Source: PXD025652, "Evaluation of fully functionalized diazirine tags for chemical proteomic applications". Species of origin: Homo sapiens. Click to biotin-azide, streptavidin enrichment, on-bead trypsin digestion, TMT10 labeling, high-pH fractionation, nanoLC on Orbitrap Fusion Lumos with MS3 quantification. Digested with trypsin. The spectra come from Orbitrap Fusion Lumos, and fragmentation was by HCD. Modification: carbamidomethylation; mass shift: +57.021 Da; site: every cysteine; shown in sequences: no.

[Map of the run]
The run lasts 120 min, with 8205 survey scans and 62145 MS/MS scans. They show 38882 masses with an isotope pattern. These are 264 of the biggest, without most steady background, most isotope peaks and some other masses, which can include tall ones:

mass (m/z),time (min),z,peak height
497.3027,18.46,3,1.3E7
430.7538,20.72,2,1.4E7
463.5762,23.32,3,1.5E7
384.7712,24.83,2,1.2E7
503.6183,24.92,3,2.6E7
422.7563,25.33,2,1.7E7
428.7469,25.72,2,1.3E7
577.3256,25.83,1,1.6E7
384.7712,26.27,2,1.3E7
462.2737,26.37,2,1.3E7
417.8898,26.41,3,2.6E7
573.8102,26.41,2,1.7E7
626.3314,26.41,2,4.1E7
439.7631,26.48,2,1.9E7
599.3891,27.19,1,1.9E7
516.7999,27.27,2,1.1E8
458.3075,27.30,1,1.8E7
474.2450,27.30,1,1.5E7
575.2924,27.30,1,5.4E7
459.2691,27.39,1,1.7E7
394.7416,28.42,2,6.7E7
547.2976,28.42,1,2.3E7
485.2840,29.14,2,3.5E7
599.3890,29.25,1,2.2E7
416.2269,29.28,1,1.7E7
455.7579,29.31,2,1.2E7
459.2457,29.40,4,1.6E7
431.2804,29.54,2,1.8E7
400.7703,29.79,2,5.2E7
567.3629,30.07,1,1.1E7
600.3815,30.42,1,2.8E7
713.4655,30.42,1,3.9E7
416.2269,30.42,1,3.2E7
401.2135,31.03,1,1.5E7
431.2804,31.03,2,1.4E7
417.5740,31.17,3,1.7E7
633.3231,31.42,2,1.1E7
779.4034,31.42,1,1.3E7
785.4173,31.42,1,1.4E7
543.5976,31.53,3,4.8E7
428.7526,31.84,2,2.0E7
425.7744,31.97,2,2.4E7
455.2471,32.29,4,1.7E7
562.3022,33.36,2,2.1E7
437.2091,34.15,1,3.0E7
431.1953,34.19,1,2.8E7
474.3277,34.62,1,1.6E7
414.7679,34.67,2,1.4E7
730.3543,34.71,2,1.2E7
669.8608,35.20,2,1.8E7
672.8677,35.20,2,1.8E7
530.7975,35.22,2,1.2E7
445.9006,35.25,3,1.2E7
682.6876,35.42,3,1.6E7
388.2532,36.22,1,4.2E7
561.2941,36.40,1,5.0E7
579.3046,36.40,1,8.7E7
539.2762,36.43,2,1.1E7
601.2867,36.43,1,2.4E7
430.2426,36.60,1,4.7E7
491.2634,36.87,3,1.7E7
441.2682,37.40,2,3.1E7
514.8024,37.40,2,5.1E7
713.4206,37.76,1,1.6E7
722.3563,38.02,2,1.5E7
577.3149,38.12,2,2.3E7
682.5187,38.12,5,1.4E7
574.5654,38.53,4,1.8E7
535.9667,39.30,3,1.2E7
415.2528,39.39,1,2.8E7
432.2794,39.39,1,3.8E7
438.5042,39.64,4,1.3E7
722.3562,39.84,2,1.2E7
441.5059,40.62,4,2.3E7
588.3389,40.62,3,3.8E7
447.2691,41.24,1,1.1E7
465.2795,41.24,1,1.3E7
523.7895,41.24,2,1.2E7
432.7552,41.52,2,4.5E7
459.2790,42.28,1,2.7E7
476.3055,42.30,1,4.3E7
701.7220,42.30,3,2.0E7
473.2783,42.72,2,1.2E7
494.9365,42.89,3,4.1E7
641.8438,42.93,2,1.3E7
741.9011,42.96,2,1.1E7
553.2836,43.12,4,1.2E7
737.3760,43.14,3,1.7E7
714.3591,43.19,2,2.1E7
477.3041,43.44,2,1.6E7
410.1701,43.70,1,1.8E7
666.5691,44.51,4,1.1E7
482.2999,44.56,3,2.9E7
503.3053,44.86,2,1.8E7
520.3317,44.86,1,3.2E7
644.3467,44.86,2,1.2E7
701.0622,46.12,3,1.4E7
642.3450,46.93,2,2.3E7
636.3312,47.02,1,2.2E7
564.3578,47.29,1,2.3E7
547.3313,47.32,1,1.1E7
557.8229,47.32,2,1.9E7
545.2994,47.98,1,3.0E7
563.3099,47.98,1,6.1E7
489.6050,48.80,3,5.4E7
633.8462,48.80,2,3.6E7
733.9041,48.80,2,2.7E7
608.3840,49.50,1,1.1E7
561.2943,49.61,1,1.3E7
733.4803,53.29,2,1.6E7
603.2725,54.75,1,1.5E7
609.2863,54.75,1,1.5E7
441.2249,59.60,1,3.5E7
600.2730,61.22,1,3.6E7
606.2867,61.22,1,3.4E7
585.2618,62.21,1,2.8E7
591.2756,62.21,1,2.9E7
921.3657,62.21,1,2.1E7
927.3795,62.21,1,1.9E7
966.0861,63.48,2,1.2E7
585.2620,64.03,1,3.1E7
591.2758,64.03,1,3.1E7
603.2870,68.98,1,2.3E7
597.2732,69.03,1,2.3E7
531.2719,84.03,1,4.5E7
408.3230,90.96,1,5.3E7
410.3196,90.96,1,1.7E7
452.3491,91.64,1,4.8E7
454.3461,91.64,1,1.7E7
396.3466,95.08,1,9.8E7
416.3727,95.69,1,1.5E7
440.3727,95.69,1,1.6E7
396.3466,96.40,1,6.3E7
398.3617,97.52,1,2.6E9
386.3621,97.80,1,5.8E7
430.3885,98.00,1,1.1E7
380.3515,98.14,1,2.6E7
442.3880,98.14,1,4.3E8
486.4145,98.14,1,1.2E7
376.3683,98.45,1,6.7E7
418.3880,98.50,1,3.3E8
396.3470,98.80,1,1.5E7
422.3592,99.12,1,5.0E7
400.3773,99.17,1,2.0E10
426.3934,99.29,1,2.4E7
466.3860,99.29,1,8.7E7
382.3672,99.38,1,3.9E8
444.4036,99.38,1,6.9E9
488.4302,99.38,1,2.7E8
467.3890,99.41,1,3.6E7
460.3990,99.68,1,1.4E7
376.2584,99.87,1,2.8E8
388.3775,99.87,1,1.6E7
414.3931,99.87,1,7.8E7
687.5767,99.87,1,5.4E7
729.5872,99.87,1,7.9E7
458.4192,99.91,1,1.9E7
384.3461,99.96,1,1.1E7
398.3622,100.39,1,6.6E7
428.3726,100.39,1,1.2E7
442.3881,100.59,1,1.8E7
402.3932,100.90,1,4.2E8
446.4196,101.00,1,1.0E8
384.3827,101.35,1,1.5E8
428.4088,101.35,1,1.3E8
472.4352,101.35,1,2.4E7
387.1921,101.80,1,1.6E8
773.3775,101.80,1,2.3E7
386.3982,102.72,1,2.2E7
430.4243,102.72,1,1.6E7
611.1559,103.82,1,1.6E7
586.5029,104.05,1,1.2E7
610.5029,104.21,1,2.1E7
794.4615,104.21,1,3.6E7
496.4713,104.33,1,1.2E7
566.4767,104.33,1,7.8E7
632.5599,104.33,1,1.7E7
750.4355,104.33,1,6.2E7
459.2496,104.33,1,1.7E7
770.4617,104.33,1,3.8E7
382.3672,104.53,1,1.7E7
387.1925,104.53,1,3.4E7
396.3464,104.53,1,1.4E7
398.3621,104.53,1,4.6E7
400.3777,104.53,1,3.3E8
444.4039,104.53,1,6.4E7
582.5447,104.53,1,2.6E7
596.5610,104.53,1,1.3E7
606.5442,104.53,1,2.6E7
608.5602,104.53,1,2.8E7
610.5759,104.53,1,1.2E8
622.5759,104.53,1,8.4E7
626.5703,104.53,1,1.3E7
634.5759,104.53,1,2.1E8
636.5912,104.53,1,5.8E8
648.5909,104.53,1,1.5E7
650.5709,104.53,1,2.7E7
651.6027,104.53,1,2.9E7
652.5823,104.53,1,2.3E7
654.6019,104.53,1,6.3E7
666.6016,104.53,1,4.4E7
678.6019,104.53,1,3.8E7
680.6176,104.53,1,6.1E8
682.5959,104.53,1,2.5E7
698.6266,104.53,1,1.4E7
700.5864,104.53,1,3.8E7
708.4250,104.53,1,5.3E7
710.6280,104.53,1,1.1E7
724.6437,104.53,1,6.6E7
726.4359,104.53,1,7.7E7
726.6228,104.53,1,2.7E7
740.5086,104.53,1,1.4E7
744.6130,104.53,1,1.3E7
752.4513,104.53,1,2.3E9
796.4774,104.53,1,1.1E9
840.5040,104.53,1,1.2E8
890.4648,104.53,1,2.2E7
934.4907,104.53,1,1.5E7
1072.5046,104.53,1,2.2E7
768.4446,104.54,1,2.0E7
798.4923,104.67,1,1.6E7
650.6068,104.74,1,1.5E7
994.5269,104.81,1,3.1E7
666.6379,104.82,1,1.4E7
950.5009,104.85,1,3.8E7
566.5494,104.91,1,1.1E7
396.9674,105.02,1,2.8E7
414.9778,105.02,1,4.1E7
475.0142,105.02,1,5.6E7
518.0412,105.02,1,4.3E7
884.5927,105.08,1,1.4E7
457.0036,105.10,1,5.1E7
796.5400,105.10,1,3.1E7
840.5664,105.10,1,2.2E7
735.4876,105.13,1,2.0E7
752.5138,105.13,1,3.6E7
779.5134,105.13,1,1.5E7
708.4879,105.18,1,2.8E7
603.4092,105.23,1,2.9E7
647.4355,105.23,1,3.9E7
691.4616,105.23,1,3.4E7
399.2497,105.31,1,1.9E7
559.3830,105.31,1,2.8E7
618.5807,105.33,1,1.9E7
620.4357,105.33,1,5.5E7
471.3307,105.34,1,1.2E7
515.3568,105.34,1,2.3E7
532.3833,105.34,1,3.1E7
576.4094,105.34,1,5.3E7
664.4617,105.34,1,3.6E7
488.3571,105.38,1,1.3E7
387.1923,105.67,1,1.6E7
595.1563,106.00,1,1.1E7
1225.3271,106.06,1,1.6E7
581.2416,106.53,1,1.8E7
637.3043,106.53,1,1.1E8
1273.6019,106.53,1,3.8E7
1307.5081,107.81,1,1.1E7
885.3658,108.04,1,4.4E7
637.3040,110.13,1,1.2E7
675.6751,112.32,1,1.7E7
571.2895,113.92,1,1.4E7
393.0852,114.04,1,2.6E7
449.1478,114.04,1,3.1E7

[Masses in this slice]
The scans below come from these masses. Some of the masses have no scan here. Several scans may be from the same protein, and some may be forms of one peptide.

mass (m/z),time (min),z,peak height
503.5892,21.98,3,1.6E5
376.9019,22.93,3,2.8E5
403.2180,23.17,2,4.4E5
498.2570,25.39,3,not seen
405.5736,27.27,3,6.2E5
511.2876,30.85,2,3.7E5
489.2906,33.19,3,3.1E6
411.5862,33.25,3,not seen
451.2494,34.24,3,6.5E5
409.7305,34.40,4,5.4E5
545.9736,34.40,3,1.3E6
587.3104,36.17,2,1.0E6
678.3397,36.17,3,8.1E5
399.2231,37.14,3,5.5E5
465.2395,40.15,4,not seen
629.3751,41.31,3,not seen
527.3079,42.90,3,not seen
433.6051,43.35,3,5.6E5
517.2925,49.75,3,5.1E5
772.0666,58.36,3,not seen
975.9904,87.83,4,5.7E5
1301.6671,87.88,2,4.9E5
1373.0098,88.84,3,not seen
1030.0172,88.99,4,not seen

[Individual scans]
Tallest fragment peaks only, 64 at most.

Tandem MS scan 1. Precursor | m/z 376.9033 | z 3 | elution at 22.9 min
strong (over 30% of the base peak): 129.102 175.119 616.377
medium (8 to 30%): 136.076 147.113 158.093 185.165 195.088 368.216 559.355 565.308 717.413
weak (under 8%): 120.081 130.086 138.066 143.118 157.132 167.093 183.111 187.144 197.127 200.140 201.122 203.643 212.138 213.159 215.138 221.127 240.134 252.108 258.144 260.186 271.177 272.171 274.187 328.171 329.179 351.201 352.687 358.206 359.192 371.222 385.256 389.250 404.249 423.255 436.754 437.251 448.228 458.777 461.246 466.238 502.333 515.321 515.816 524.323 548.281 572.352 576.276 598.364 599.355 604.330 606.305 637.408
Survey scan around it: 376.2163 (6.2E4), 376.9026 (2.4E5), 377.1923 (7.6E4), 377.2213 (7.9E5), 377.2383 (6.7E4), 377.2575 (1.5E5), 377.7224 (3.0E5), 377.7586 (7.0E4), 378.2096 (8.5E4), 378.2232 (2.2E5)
Annotation: y1-H2O (129.102), y1-NH3 (130.086), y1 (147.113), a2 (185.165), b2 (213.159), y2-H2O (258.144), y3 (404.249), y7++ (423.255), y8++ (458.777), y9++ (515.321), y5 (604.330), y6 (717.413)
Proposed sequence: VLAKLAEKEK
Est. probability: 0.99

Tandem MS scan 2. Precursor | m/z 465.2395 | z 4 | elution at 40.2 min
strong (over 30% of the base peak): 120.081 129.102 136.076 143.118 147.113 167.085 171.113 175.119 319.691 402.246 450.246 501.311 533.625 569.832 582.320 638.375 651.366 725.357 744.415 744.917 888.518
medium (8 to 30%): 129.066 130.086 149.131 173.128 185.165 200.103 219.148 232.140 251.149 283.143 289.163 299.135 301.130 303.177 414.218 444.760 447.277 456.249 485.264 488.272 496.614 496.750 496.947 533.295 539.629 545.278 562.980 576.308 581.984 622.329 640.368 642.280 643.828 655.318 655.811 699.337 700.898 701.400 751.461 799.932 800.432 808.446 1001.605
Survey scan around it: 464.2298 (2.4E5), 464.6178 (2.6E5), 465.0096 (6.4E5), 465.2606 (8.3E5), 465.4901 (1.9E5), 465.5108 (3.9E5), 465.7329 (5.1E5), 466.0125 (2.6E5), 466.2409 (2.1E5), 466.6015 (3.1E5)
Annotation: imm. F (120.081), imm. Y (136.076), y1 (175.119), y2 (232.140), y3 (303.177), y4 (450.246), b9++ (496.750), b10++ (545.278), b12++ (655.318)
Proposed sequence: GRKFYGPEGPYGVFAGR
Est. probability: 0.90
Looks chimeric with: LGAQSVYHLHIHVLGGR [z=4] - b2 (171.113), y3 (289.163), y4 (402.246), y5 (501.311), y6 (638.375), y7 (751.461), y8 (888.518), y9 (1001.605)

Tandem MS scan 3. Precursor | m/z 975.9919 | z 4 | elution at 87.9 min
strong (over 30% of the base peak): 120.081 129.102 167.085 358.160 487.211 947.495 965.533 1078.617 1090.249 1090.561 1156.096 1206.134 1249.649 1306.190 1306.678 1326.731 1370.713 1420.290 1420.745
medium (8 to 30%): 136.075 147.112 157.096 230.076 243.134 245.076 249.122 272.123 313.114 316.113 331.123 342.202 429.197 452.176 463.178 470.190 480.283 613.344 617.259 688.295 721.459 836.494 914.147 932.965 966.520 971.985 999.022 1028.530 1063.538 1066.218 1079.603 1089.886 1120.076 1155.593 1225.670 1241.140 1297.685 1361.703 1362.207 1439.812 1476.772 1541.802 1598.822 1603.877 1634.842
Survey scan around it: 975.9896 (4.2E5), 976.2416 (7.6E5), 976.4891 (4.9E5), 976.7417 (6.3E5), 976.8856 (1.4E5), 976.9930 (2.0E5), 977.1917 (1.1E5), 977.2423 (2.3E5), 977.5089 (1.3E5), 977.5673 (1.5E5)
Annotation: imm. F (120.081), a2 (129.102), imm. Y (136.075), y1 (147.112), b2 (157.096), int. DN (230.076), int. EL (243.134), int. DE (245.076), int. TF (249.122), b3 (272.123), int. DNT-H2O (313.114), int. ADE (316.113), int. DNT (331.123), int. ELV (342.202), int. DEL (358.160), int. ADEL (429.197), int. FADE (463.178), b5-NH3 (470.190), y4 (480.283), b5 (487.211), y10++ (613.344), b6-NH3 (617.259), b7-NH3 (688.295), y6 (721.459), y7 (836.494), y23+++ (914.147), y8 (965.533), y16++ (999.022), y17++ (1063.538), y27+++ (1066.218), y9 (1078.617), y28+++ (1089.886), y18++ (1120.076), y19++ (1155.593), y19++ M+1 (1156.096), y20++ (1206.134), y10 (1225.670), y21-NH3++ (1241.140), y21++ (1249.649), y22-NH3++ (1297.685), y22++ (1306.190), y11 (1326.731), y23-H2O++ (1361.703), y23-NH3++ (1362.207), y23++ (1370.713), y12 (1439.812), y25++ (1476.772), y27++ (1598.822)
Proposed sequence: GVDNTFADELVELSTALEHQEYITFLEDLKSFVK
Est. probability: 0.99

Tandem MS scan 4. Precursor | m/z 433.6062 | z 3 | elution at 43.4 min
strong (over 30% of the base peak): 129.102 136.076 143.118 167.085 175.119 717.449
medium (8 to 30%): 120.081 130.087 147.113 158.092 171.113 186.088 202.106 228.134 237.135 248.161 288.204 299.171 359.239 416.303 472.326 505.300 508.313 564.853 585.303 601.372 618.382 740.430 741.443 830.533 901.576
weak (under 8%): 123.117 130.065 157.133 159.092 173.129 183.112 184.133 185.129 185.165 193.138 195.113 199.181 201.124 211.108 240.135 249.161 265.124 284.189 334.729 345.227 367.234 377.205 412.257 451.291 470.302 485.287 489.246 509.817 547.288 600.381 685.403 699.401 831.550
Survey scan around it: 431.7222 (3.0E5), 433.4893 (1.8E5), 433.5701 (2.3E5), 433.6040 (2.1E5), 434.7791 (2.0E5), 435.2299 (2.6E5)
Annotation: y1-H2O (129.102), y1-NH3 (130.087), a2 (143.118), y1 (147.113), b2 (171.113), y2 (248.161), int. LNA (299.171), y3 (377.205), int. LLNA (412.257), y8++ (451.291), int. VIKE (470.302), y4 (505.300), y9++ (508.313), y10++ (564.853), y5 (618.382), y6 (717.449), y7 (830.533), y8 (901.576)
Proposed sequence: GLLNAIVIKETK
Est. probability: 0.99

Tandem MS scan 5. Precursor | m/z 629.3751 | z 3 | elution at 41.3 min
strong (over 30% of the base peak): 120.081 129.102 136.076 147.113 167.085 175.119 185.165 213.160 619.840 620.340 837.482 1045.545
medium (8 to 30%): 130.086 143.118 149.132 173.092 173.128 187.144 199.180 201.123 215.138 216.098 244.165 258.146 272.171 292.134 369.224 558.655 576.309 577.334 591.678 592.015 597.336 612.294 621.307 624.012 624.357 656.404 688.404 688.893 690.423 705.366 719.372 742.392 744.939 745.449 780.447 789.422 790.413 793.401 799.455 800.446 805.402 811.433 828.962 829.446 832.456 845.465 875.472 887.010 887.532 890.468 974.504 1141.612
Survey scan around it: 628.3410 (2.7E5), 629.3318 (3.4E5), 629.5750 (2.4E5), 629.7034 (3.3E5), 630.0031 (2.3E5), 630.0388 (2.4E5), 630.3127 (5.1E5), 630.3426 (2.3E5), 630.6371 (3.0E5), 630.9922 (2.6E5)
Annotation: y1 (175.119), a2 (185.165), b2 (213.160), y15+++ (558.655), y5 (577.334), y16+++ (591.678), y16+++ M+1 (592.015), y11++ (624.357), y12++ (688.404), y6 (690.423), y13++ (744.939), y14++ (780.447), y15-NH3++ (828.962), y15++ (837.482), y16++ (887.010)
Proposed sequence: IVNALKSQVDKLTLTSR
Est. probability: 0.99

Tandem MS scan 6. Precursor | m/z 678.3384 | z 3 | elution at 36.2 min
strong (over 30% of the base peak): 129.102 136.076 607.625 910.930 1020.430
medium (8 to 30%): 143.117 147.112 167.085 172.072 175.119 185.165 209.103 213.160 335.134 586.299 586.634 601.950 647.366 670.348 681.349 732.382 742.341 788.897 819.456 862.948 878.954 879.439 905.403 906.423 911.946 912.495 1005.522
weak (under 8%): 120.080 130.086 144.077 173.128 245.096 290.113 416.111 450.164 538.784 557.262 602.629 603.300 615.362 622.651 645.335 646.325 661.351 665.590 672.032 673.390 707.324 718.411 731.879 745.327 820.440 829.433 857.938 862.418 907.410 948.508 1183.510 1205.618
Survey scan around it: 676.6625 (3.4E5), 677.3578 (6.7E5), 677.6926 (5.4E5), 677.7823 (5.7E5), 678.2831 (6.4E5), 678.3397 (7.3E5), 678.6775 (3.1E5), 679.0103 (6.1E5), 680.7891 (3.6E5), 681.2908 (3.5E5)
Annotation: y1 (175.119), a2 (185.165), b2 (213.160), y10++ (538.784), y11++ (603.300), y5 (647.366), y13++ (681.349), y6 (718.411), y14++ (731.879), y14++ M+1 (732.382), y15++ (788.897), y7 (819.456), y16++ (862.418), y17++ (910.930), y8 (948.508), y9 (1005.522), y11 (1205.618)
Proposed sequence: VLPM[+15.9949]NTGVEAGETACKLAR
Est. probability: 0.99

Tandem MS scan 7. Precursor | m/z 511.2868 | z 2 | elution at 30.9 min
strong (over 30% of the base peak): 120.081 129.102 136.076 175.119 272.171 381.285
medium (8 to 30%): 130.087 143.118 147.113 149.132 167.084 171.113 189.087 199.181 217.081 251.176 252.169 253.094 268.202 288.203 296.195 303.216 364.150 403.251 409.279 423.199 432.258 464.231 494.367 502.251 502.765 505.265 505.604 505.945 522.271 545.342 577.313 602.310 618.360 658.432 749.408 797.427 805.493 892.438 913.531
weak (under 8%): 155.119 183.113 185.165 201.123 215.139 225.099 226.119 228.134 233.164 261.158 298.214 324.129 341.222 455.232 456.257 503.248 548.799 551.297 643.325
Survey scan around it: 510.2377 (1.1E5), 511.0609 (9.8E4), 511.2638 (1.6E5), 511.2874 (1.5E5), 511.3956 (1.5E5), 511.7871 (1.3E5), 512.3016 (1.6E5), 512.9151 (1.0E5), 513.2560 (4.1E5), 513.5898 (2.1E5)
Annotation: imm. F (120.081), y1-H2O (129.102), y1-NH3 (130.087), y1 (147.113), a2 (189.087), b2 (217.081), y2 (303.216), b3 (364.150), y6++ (403.251), y4 (545.342), y5 (658.432), y6 (805.493)
Proposed sequence: SEFIELRK
Est. probability: 0.98

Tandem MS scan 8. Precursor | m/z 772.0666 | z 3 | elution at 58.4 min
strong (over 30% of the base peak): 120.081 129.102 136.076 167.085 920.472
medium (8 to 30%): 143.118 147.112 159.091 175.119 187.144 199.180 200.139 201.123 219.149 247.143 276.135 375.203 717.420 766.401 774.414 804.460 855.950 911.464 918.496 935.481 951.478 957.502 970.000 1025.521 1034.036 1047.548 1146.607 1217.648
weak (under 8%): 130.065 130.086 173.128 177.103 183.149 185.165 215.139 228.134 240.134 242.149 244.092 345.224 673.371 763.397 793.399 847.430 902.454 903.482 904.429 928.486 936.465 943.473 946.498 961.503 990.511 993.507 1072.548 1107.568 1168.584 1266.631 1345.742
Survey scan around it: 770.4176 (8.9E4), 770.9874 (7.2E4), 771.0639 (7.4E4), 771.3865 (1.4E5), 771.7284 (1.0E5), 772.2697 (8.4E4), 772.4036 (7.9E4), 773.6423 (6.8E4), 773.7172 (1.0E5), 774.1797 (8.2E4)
Annotation: imm. F (120.081), imm. Y (136.076), y1 (175.119), int. KA (200.139), a2 (219.149), int. QV (228.134), int. AIG (242.149), int. EN (244.092), b2 (247.143), int. FQ (276.135), y3 (345.224), b3 (375.203), y13++ (673.371), y7 (717.420), y15++ (774.414), y8 (804.460), y16-NH3++ (847.430), y16++ (855.950), y17-H2O++ (911.464), y9 (918.496), y17++ (920.472), y18-NH3++ (961.503), y18++ (970.000), y19-NH3++ (1025.521), y19++ (1034.036), y10 (1047.548), y20++ (1107.568), y11 (1146.607), y12 (1217.648), b11 (1266.631), y13 (1345.742)
Proposed sequence: VFQVEYAMKAVENSSTAIGIR selected as M+1
Est. probability: 0.99

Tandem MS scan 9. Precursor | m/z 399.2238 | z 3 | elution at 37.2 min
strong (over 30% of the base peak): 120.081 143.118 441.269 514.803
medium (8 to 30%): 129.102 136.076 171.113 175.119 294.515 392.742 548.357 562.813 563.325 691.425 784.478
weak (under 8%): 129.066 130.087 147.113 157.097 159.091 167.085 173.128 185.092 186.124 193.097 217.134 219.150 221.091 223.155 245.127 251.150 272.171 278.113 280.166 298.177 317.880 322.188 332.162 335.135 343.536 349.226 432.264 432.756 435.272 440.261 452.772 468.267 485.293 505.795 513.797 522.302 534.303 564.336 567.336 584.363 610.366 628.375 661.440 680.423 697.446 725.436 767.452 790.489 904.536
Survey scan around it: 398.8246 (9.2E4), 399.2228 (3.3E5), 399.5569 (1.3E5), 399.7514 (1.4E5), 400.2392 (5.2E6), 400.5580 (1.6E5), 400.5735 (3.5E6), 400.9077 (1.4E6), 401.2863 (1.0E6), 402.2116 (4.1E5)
Annotation: imm. F (120.081), b2 (129.066), imm. Y (136.076), y1 (175.119), y2 (322.188), int. GYN (335.135), y3 (435.272), y7++ (452.772), y8++ (534.303), y9++ (562.813), y4 (563.325), y5 (691.425), y6 (790.489), y7 (904.536)
Proposed sequence: AGYNVKQLFR
Est. probability: 0.99

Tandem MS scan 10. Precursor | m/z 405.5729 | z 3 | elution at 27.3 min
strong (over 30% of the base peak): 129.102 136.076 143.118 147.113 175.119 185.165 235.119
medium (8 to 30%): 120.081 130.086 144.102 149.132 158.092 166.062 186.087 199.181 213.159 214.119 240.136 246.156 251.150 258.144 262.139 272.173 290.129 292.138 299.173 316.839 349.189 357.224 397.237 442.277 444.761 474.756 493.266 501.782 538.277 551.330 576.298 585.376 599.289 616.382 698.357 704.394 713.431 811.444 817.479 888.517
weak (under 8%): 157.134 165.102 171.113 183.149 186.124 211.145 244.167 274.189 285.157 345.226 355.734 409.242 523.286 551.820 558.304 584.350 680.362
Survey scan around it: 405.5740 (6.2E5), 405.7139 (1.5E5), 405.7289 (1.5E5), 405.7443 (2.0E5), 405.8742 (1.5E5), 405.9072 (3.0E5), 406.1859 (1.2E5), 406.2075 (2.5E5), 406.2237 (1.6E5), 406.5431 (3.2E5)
Relative to scan 5, this peptide measures about 671.41 Da lighter. The peaks in common include scan 5's b2. Moved by the same mass, divided by the ion's charge: that scan's y13++ to 409.242 (y7++ here), y15++ to 501.782 (y9++ here).
Annotation: y1-H2O (129.102), y1-NH3 (130.086), y1 (147.113), a2 (185.165), b2 (213.159), y2 (262.139), int. VNA (285.157), int. NAL (299.173), y7++ (409.242), y8++ (444.761), y9-NH3++ (493.266), y9++ (501.782), y5 (576.298), y6 (704.394), y7 (817.479), y8 (888.517)
Proposed sequence: IVNALKSQVDK
Est. probability: 0.99

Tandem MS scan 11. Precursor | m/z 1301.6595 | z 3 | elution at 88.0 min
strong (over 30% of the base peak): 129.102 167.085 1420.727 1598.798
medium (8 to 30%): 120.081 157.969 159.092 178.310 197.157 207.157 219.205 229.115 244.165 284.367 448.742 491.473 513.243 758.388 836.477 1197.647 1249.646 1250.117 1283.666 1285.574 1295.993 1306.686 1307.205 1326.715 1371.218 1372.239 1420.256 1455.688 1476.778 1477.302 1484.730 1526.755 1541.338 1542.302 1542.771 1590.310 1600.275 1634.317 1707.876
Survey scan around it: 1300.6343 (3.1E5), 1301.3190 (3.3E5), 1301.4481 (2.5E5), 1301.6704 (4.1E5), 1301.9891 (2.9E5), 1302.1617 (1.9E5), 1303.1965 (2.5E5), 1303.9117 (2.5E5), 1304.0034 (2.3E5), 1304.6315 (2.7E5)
Annotation: imm. F (120.081), a2 (129.102), y7 (836.477), y21++ (1249.646), y11 (1326.715), y24++ (1420.256), y25++ (1476.778), y27-NH3++ (1590.310), y27++ (1598.798), y28++ (1634.317), y29++ (1707.876)
Proposed sequence: GVDNTFADELVELSTALEHQEYITFLEDLKSFVK selected as M+2
Est. probability: 0.55

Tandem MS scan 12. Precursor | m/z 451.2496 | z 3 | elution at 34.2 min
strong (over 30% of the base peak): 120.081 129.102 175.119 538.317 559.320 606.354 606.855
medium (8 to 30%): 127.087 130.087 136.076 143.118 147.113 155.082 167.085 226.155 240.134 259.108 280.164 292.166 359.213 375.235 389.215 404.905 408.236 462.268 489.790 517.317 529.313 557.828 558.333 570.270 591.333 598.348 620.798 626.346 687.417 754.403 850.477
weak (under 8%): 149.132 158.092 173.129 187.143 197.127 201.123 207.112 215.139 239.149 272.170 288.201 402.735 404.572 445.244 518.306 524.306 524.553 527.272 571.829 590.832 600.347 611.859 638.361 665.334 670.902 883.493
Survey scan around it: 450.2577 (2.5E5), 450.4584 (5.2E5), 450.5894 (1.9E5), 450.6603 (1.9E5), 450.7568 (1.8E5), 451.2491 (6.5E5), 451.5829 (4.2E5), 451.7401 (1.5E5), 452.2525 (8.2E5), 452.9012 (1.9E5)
Annotation: imm. F (120.081), imm. Y (136.076), y1-NH3 (158.092), int. SL-CO (173.129), y1 (175.119), int. SL (201.123), int. PK (226.155), b2-H2O (259.108), y5++ (280.164), y2 (288.201), int. KY (292.166), y9+++ (359.213), y3 (375.235), int. PKY (389.215), y10+++ (408.236), precursor-H2O+++ (445.244), y4 (462.268), y8++ (489.790), int. PKYK (517.317), y9-H2O++ (529.313), y9++ (538.317), y5 (559.320), b5 (665.334), y6 (687.417), y7 (850.477)
Proposed sequence: [+42.0106]-SFPKYKPSSLR
Est. probability: 0.99

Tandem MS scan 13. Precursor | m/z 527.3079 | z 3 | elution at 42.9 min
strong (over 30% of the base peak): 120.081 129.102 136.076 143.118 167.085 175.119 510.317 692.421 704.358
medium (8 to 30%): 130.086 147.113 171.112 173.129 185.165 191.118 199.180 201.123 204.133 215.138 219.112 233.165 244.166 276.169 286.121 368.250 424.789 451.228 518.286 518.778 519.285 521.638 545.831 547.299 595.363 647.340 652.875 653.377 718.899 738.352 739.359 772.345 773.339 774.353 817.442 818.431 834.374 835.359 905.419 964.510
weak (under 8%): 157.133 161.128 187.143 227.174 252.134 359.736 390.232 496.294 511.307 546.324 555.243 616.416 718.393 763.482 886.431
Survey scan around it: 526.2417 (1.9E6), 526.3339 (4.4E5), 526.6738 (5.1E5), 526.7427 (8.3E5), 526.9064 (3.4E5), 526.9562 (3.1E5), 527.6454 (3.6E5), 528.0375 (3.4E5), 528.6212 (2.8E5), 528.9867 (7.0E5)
Annotation: imm. F (120.081), y1-H2O (129.102), y1-NH3 (130.086), y1 (147.113), y2 (204.133), b2 (276.169), y4 (390.232), y5 (518.286), precursor-NH3+++ (521.638), b5 (616.416), y6 (647.340), y12++ (652.875), y12++ M+1 (653.377), y7 (704.358), b6 (763.482), y8 (817.442), y9 (964.510)
Proposed sequence: KFKLVFLGEQSVGK
Est. probability: 0.99

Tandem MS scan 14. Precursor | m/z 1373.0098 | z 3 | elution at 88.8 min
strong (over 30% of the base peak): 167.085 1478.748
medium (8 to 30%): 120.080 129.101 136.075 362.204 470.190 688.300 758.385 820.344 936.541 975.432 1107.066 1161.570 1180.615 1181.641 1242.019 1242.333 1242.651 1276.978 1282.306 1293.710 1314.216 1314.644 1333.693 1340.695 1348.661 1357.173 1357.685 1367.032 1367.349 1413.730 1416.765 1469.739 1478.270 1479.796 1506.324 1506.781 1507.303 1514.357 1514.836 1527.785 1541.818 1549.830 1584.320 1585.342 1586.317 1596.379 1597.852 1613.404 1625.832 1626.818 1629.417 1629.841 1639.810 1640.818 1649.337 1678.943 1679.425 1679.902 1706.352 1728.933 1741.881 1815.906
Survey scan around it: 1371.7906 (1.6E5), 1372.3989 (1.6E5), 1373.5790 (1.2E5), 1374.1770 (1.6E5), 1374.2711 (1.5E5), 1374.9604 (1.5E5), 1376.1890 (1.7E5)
Annotation: imm. F (120.080), a2 (129.101), imm. Y (136.075), y3 (362.204), b5-NH3 (470.190), b7-NH3 (688.300), b8 (820.344), y8 (936.541), y10 (1180.615), y33+++ (1282.306), y11 (1293.710), y23-NH3++ (1348.661), y23++ (1357.173), y23++ M+1 (1357.685), precursor-NH3+++ (1367.032), y24++ (1413.730), y25-NH3++ (1469.739), y25++ (1478.270), y26++ (1527.785), y13 (1541.818), y27++ (1584.320), y29++ (1706.352), y30++ (1741.881)
Proposed sequence: GVDNTFADELVELSTALEHQEYITFLEDLKSFVKSQ selected as M+1
Est. probability: 0.80
Alternatives: GVDN[+0.9840]TFADELVELSTALEHQEYITFLEDLKSFVKSQ (prob. 0.05)

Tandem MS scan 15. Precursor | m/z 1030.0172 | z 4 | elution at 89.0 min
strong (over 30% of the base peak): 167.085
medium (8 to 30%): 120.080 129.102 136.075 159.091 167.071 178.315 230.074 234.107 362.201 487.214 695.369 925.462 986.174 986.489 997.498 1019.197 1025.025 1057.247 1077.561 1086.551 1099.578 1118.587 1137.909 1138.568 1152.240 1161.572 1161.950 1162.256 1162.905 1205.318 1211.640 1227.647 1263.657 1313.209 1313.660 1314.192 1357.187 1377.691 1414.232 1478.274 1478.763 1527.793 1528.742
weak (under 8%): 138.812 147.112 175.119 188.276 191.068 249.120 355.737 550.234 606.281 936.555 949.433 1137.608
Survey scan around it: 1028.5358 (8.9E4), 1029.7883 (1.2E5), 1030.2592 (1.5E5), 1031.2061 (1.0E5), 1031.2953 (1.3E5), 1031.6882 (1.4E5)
Annotation: imm. F (120.080), a2 (129.102), imm. Y (136.075), y2 (234.107), y3 (362.201), b5 (487.214), y6 (695.369), y8 (936.555), y28+++ (1099.578), y29+++ (1137.909), y30+++ (1161.572), y20++ (1227.647), y22++ (1313.660), y23++ (1357.187), y25++ (1478.274), y25++ M+1 (1478.763), y26++ (1527.793)
Proposed sequence: GVDNTFADELVELSTALEHQEYITFLEDLKSFVKSQ selected as M+1
Est. probability: 0.90

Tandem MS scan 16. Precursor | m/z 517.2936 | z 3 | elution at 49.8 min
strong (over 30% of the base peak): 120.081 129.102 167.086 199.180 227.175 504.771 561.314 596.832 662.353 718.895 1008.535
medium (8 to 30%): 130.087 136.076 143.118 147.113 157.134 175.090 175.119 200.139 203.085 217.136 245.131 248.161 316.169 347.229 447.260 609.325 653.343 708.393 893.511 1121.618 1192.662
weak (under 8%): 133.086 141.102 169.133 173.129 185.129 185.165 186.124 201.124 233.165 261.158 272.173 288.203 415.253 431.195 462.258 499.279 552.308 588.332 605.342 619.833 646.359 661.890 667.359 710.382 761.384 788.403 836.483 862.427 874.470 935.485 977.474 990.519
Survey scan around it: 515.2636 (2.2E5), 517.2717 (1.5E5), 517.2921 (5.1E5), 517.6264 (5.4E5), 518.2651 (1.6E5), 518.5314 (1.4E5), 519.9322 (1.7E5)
Annotation: imm. F (120.081), y1-H2O (129.102), y1-NH3 (130.087), y1 (147.113), int. AI-CO (157.134), int. VT-CO (173.129), int. MA-CO (175.090), int. AI (185.129), int. GK (186.124), a2 (199.180), int. VT (201.124), int. MA (203.085), int. LM-CO (217.136), b2 (227.175), int. LM (245.131), y2 (248.161), int. LMA (316.169), y3 (347.229), int. MAIN[+0.9840] (431.195), y8++ (447.260), y4 (462.258), y9++ (504.771), y10-H2O++ (552.308), y10++ (561.314), y11++ (596.832), y5 (609.325), y12-H2O++ (653.343), y12++ (662.353), y6 (708.393), y13-NH3++ (710.382), y13++ (718.895), y7 (836.483), y8 (893.511), y9-H2O (990.519), y9 (1008.535), y10 (1121.618), y11 (1192.662)
Proposed sequence: ILMAIN[+0.9840]GKVFDVTK
Est. probability: 0.99

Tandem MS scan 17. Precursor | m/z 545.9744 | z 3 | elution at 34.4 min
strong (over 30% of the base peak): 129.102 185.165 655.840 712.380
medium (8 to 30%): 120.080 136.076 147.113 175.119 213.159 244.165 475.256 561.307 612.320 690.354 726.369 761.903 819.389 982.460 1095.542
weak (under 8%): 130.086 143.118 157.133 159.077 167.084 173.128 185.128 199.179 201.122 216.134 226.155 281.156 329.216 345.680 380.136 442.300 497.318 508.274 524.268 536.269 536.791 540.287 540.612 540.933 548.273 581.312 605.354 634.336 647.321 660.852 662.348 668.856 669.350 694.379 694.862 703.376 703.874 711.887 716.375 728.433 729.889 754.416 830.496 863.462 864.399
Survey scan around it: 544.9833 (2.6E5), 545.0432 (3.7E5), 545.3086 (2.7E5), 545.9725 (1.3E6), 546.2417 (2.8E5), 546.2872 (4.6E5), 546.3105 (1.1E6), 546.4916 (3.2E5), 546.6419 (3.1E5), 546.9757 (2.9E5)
Annotation: imm. Y (136.076), int. LS-CO (173.128), y1 (175.119), a2 (185.165), int. LS (201.122), b2 (213.159), int. SK (216.134), y5++ (281.156), int. LSK (329.216), y6++ (345.680), int. LSKL (442.300), y12+++ (475.256), y13+++ (508.274), y9++ (548.273), y5 (561.307), y10++ (612.320), y11-NH3++ (647.321), y11++ (655.840), y6 (690.354), y12-H2O++ (703.376), y12-NH3++ (703.874), y12++ (712.380), y13++ (761.903), y7 (819.389), y8 (982.460), y9 (1095.542)
Proposed sequence: LVLSKLYEEGSNKR
Est. probability: 0.99

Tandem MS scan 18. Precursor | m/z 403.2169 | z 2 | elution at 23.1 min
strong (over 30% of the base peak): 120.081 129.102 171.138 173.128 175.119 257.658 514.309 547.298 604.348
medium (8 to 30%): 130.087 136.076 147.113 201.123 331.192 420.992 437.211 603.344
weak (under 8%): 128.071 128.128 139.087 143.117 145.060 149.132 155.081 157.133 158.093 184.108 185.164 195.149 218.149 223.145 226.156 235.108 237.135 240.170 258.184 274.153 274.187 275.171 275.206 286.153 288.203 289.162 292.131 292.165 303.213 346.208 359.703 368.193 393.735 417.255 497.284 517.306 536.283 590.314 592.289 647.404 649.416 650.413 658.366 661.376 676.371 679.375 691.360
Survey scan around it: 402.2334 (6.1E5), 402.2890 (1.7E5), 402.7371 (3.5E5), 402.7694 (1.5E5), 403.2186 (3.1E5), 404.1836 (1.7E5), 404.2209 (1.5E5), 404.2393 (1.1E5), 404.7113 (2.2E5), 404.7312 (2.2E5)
Annotation: imm. F (120.081), b2 (145.060), y1-NH3 (158.093), y1 (175.119), y4++ (257.658), y2 (289.162), b3 (292.131), y5++ (331.192), y6++ (359.703), y3 (417.255), y4-NH3 (497.284), y4 (514.309), y5 (661.376)
Proposed sequence: SGFPKNR
Est. probability: 0.99

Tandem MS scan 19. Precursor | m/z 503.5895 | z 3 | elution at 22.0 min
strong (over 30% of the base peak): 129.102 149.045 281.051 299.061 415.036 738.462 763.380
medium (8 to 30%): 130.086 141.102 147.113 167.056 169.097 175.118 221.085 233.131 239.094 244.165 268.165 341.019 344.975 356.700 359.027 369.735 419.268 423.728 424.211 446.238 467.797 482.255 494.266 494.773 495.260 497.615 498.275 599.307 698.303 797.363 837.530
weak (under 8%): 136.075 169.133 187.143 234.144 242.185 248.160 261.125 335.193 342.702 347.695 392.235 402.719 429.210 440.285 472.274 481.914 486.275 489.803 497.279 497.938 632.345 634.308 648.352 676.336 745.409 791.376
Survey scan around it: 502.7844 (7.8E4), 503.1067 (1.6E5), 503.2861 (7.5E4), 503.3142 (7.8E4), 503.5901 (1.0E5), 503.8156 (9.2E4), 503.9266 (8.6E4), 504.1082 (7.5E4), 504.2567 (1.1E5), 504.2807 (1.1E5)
Annotation: y1-H2O (129.102), y1-NH3 (130.086), y1 (147.113), y2 (234.144), y3 (335.193), b6-H2O++ (347.695), b6++ (356.700), precursor-CH4SO+++ (482.255), b5 (599.307), y6-CH4SO (634.308), y6 (698.303), y7 (797.363)
Proposed sequence: GRPCKIVEM[+15.9949]STSK
Est. probability: 0.90

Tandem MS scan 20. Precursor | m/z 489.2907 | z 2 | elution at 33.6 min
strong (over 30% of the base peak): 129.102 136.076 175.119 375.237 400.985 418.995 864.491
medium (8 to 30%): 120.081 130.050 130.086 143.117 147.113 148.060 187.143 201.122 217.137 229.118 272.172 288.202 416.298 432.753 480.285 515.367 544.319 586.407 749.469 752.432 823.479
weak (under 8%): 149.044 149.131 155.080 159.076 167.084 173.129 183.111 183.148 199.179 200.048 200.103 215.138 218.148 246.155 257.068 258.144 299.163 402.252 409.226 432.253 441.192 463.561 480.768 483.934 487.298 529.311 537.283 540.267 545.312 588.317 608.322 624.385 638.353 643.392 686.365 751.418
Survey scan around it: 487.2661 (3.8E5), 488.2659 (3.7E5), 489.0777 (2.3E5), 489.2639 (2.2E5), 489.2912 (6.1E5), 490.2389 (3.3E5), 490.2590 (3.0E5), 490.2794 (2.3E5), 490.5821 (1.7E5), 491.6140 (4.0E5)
Annotation: imm. Y (136.076), y1 (175.119), a2 (201.122), b2 (229.118), y2 (288.202), y6++ (375.237), y3 (416.298), y7++ (432.753), precursor-H2O++ (480.285), y4 (515.367), y5 (586.407), y6 (749.469), y7 (864.491)
Proposed sequence: IDYAVKIR
Est. probability: 0.99

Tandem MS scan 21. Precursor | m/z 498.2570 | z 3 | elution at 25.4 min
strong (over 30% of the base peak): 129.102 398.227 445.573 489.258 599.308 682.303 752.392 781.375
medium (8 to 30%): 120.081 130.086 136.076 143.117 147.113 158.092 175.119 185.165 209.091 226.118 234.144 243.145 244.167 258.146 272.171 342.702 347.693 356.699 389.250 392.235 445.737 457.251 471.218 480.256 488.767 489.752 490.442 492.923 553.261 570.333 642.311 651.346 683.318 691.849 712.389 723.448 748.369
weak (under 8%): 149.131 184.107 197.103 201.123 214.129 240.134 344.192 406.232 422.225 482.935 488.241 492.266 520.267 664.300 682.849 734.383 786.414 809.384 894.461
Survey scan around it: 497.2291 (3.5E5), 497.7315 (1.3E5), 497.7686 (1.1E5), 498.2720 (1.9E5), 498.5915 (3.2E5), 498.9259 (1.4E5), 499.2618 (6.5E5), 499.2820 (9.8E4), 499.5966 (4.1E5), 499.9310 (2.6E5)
Against scan 19, this peptide measures about 16.00 Da lighter. Shared peaks include that scan's b5, b6++, y1 and y2. Moved by the same mass: that scan's y6 to 682.303, y7 to 781.375.
Annotation: y1-H2O (129.102), y1-NH3 (130.086), y1 (147.113), b2-NH3 (197.103), b2 (214.129), y2 (234.144), b6-H2O++ (347.693), b6++ (356.699), b7++ (406.232), y4 (422.225), b4 (471.218), y5 (553.261), b5 (599.308), y6-H2O (664.300), y6 (682.303), b6 (712.389), y7 (781.375), y8 (894.461)
Proposed sequence: GRPCKIVEMSTSK
Est. probability: 0.99

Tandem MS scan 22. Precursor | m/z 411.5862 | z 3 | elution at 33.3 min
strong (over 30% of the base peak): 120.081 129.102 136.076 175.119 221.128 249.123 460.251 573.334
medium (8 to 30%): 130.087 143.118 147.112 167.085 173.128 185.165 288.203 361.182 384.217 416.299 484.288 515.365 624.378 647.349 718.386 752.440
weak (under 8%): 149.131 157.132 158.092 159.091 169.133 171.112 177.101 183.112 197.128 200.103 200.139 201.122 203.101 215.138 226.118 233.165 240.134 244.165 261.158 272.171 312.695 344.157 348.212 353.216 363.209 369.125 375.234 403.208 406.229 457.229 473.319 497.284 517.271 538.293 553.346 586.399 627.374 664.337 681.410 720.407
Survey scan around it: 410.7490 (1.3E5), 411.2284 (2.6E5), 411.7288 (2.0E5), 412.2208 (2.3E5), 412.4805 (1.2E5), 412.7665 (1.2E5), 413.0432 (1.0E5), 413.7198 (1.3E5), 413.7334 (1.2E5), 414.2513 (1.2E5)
Compared with scan 20, this peptide measures about 255.17 Da heavier. Recurring here: that scan's y1, y2, y3, y4, y5 and y6++. Moved by the same mass: scan 20's b2 to 484.288 (b4 here).
Annotation: b2-NH3++ (120.081), imm. Y (136.076), y1-NH3 (158.092), y1 (175.119), y3-NH3++ (200.139), y2 (288.203), y6++ (375.234), y3 (416.299), b4 (484.288), y4 (515.365), y5 (586.399), b5 (647.349), b6 (718.386)
Proposed sequence: RVIDYAVKIR
Est. probability: 0.90

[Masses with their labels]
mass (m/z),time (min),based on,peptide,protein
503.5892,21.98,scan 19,GRPCKIVEM[+15.9949]STSK,EIF5A (or a close relative)
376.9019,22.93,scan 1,VLAKLAEKEK,ETFB
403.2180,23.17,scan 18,SGFPKNR,LDHA (or a close relative)
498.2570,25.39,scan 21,GRPCKIVEMSTSK,EIF5A (or a close relative)
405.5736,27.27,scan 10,IVNALKSQVDK,OAT
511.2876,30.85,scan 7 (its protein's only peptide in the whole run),SEFIELRK,SETD4 (rests on one peptide)
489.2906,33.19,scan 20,IDYAVKIR,ETFB
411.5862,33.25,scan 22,RVIDYAVKIR,ETFB
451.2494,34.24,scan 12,[+42.0106]-SFPKYKPSSLR,NDUFB4
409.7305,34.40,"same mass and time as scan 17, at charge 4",LVLSKLYEEGSNKR,PSMA3
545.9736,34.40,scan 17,LVLSKLYEEGSNKR,PSMA3
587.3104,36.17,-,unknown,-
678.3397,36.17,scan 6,VLPM[+15.9949]NTGVEAGETACKLAR,OAT
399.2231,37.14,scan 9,AGYNVKQLFR,RAB6A (or a close relative)
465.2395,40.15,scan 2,GRKFYGPEGPYGVFAGR,PGRMC1
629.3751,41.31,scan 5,IVNALKSQVDKLTLTSR,OAT
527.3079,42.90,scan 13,KFKLVFLGEQSVGK,RAB6A (or a close relative)
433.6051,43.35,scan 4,GLLNAIVIKETK,OAT
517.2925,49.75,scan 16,ILMAIN[+0.9840]GKVFDVTK,PGRMC1
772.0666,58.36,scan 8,VFQVEYAMKAVENSSTAIGIR selected as M+1,PSMA3
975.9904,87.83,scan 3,GVDNTFADELVELSTALEHQEYITFLEDLKSFVK,C1QBP
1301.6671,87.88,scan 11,GVDNTFADELVELSTALEHQEYITFLEDLKSFVK selected as M+2 (uncertain),"C1QBP, if the peptide is right"
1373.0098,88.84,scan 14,GVDNTFADELVELSTALEHQEYITFLEDLKSFVKSQ selected as M+1 (uncertain),C1QBP
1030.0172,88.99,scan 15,GVDNTFADELVELSTALEHQEYITFLEDLKSFVKSQ selected as M+1,C1QBP

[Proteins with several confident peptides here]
- Scans 1, 20 and 22: 3 peptides of Electron transfer flavoprotein subunit beta (ETFB, P38117). These scans cover residues 12-21 and 107-116 of its 255 residues.
- Scans 2 and 16: 2 peptides of Membrane-associated progesterone receptor component 1 (PGRMC1, O00264). These scans cover residues 89-119 of its 195 residues.
- Scans 3, 14 and 15: 2 peptides of Complement component 1 Q subcomponent-binding protein, mitochondrial (C1QBP, Q07021). These scans cover residues 247-282 of its 282 residues. Scan 11 may belong here too.
- Scans 4, 5, 6 and 10: 4 peptides of Ornithine aminotransferase, mitochondrial (OAT, P04181). These scans cover residues 97-113, 136-154 and 375-386 of its 439 residues.
- Scans 8 and 17: 2 peptides of Proteasome subunit alpha type-3 (PSMA3, P25788). These scans cover residues 21-41 and 53-66 of its 255 residues.
- Scans 9 and 13: 2 peptides of Ras-related protein Rab-6A (RAB6A, P20340). These scans cover residues 13-26 and 159-168 of its 208 residues. Each could also come from a close relative.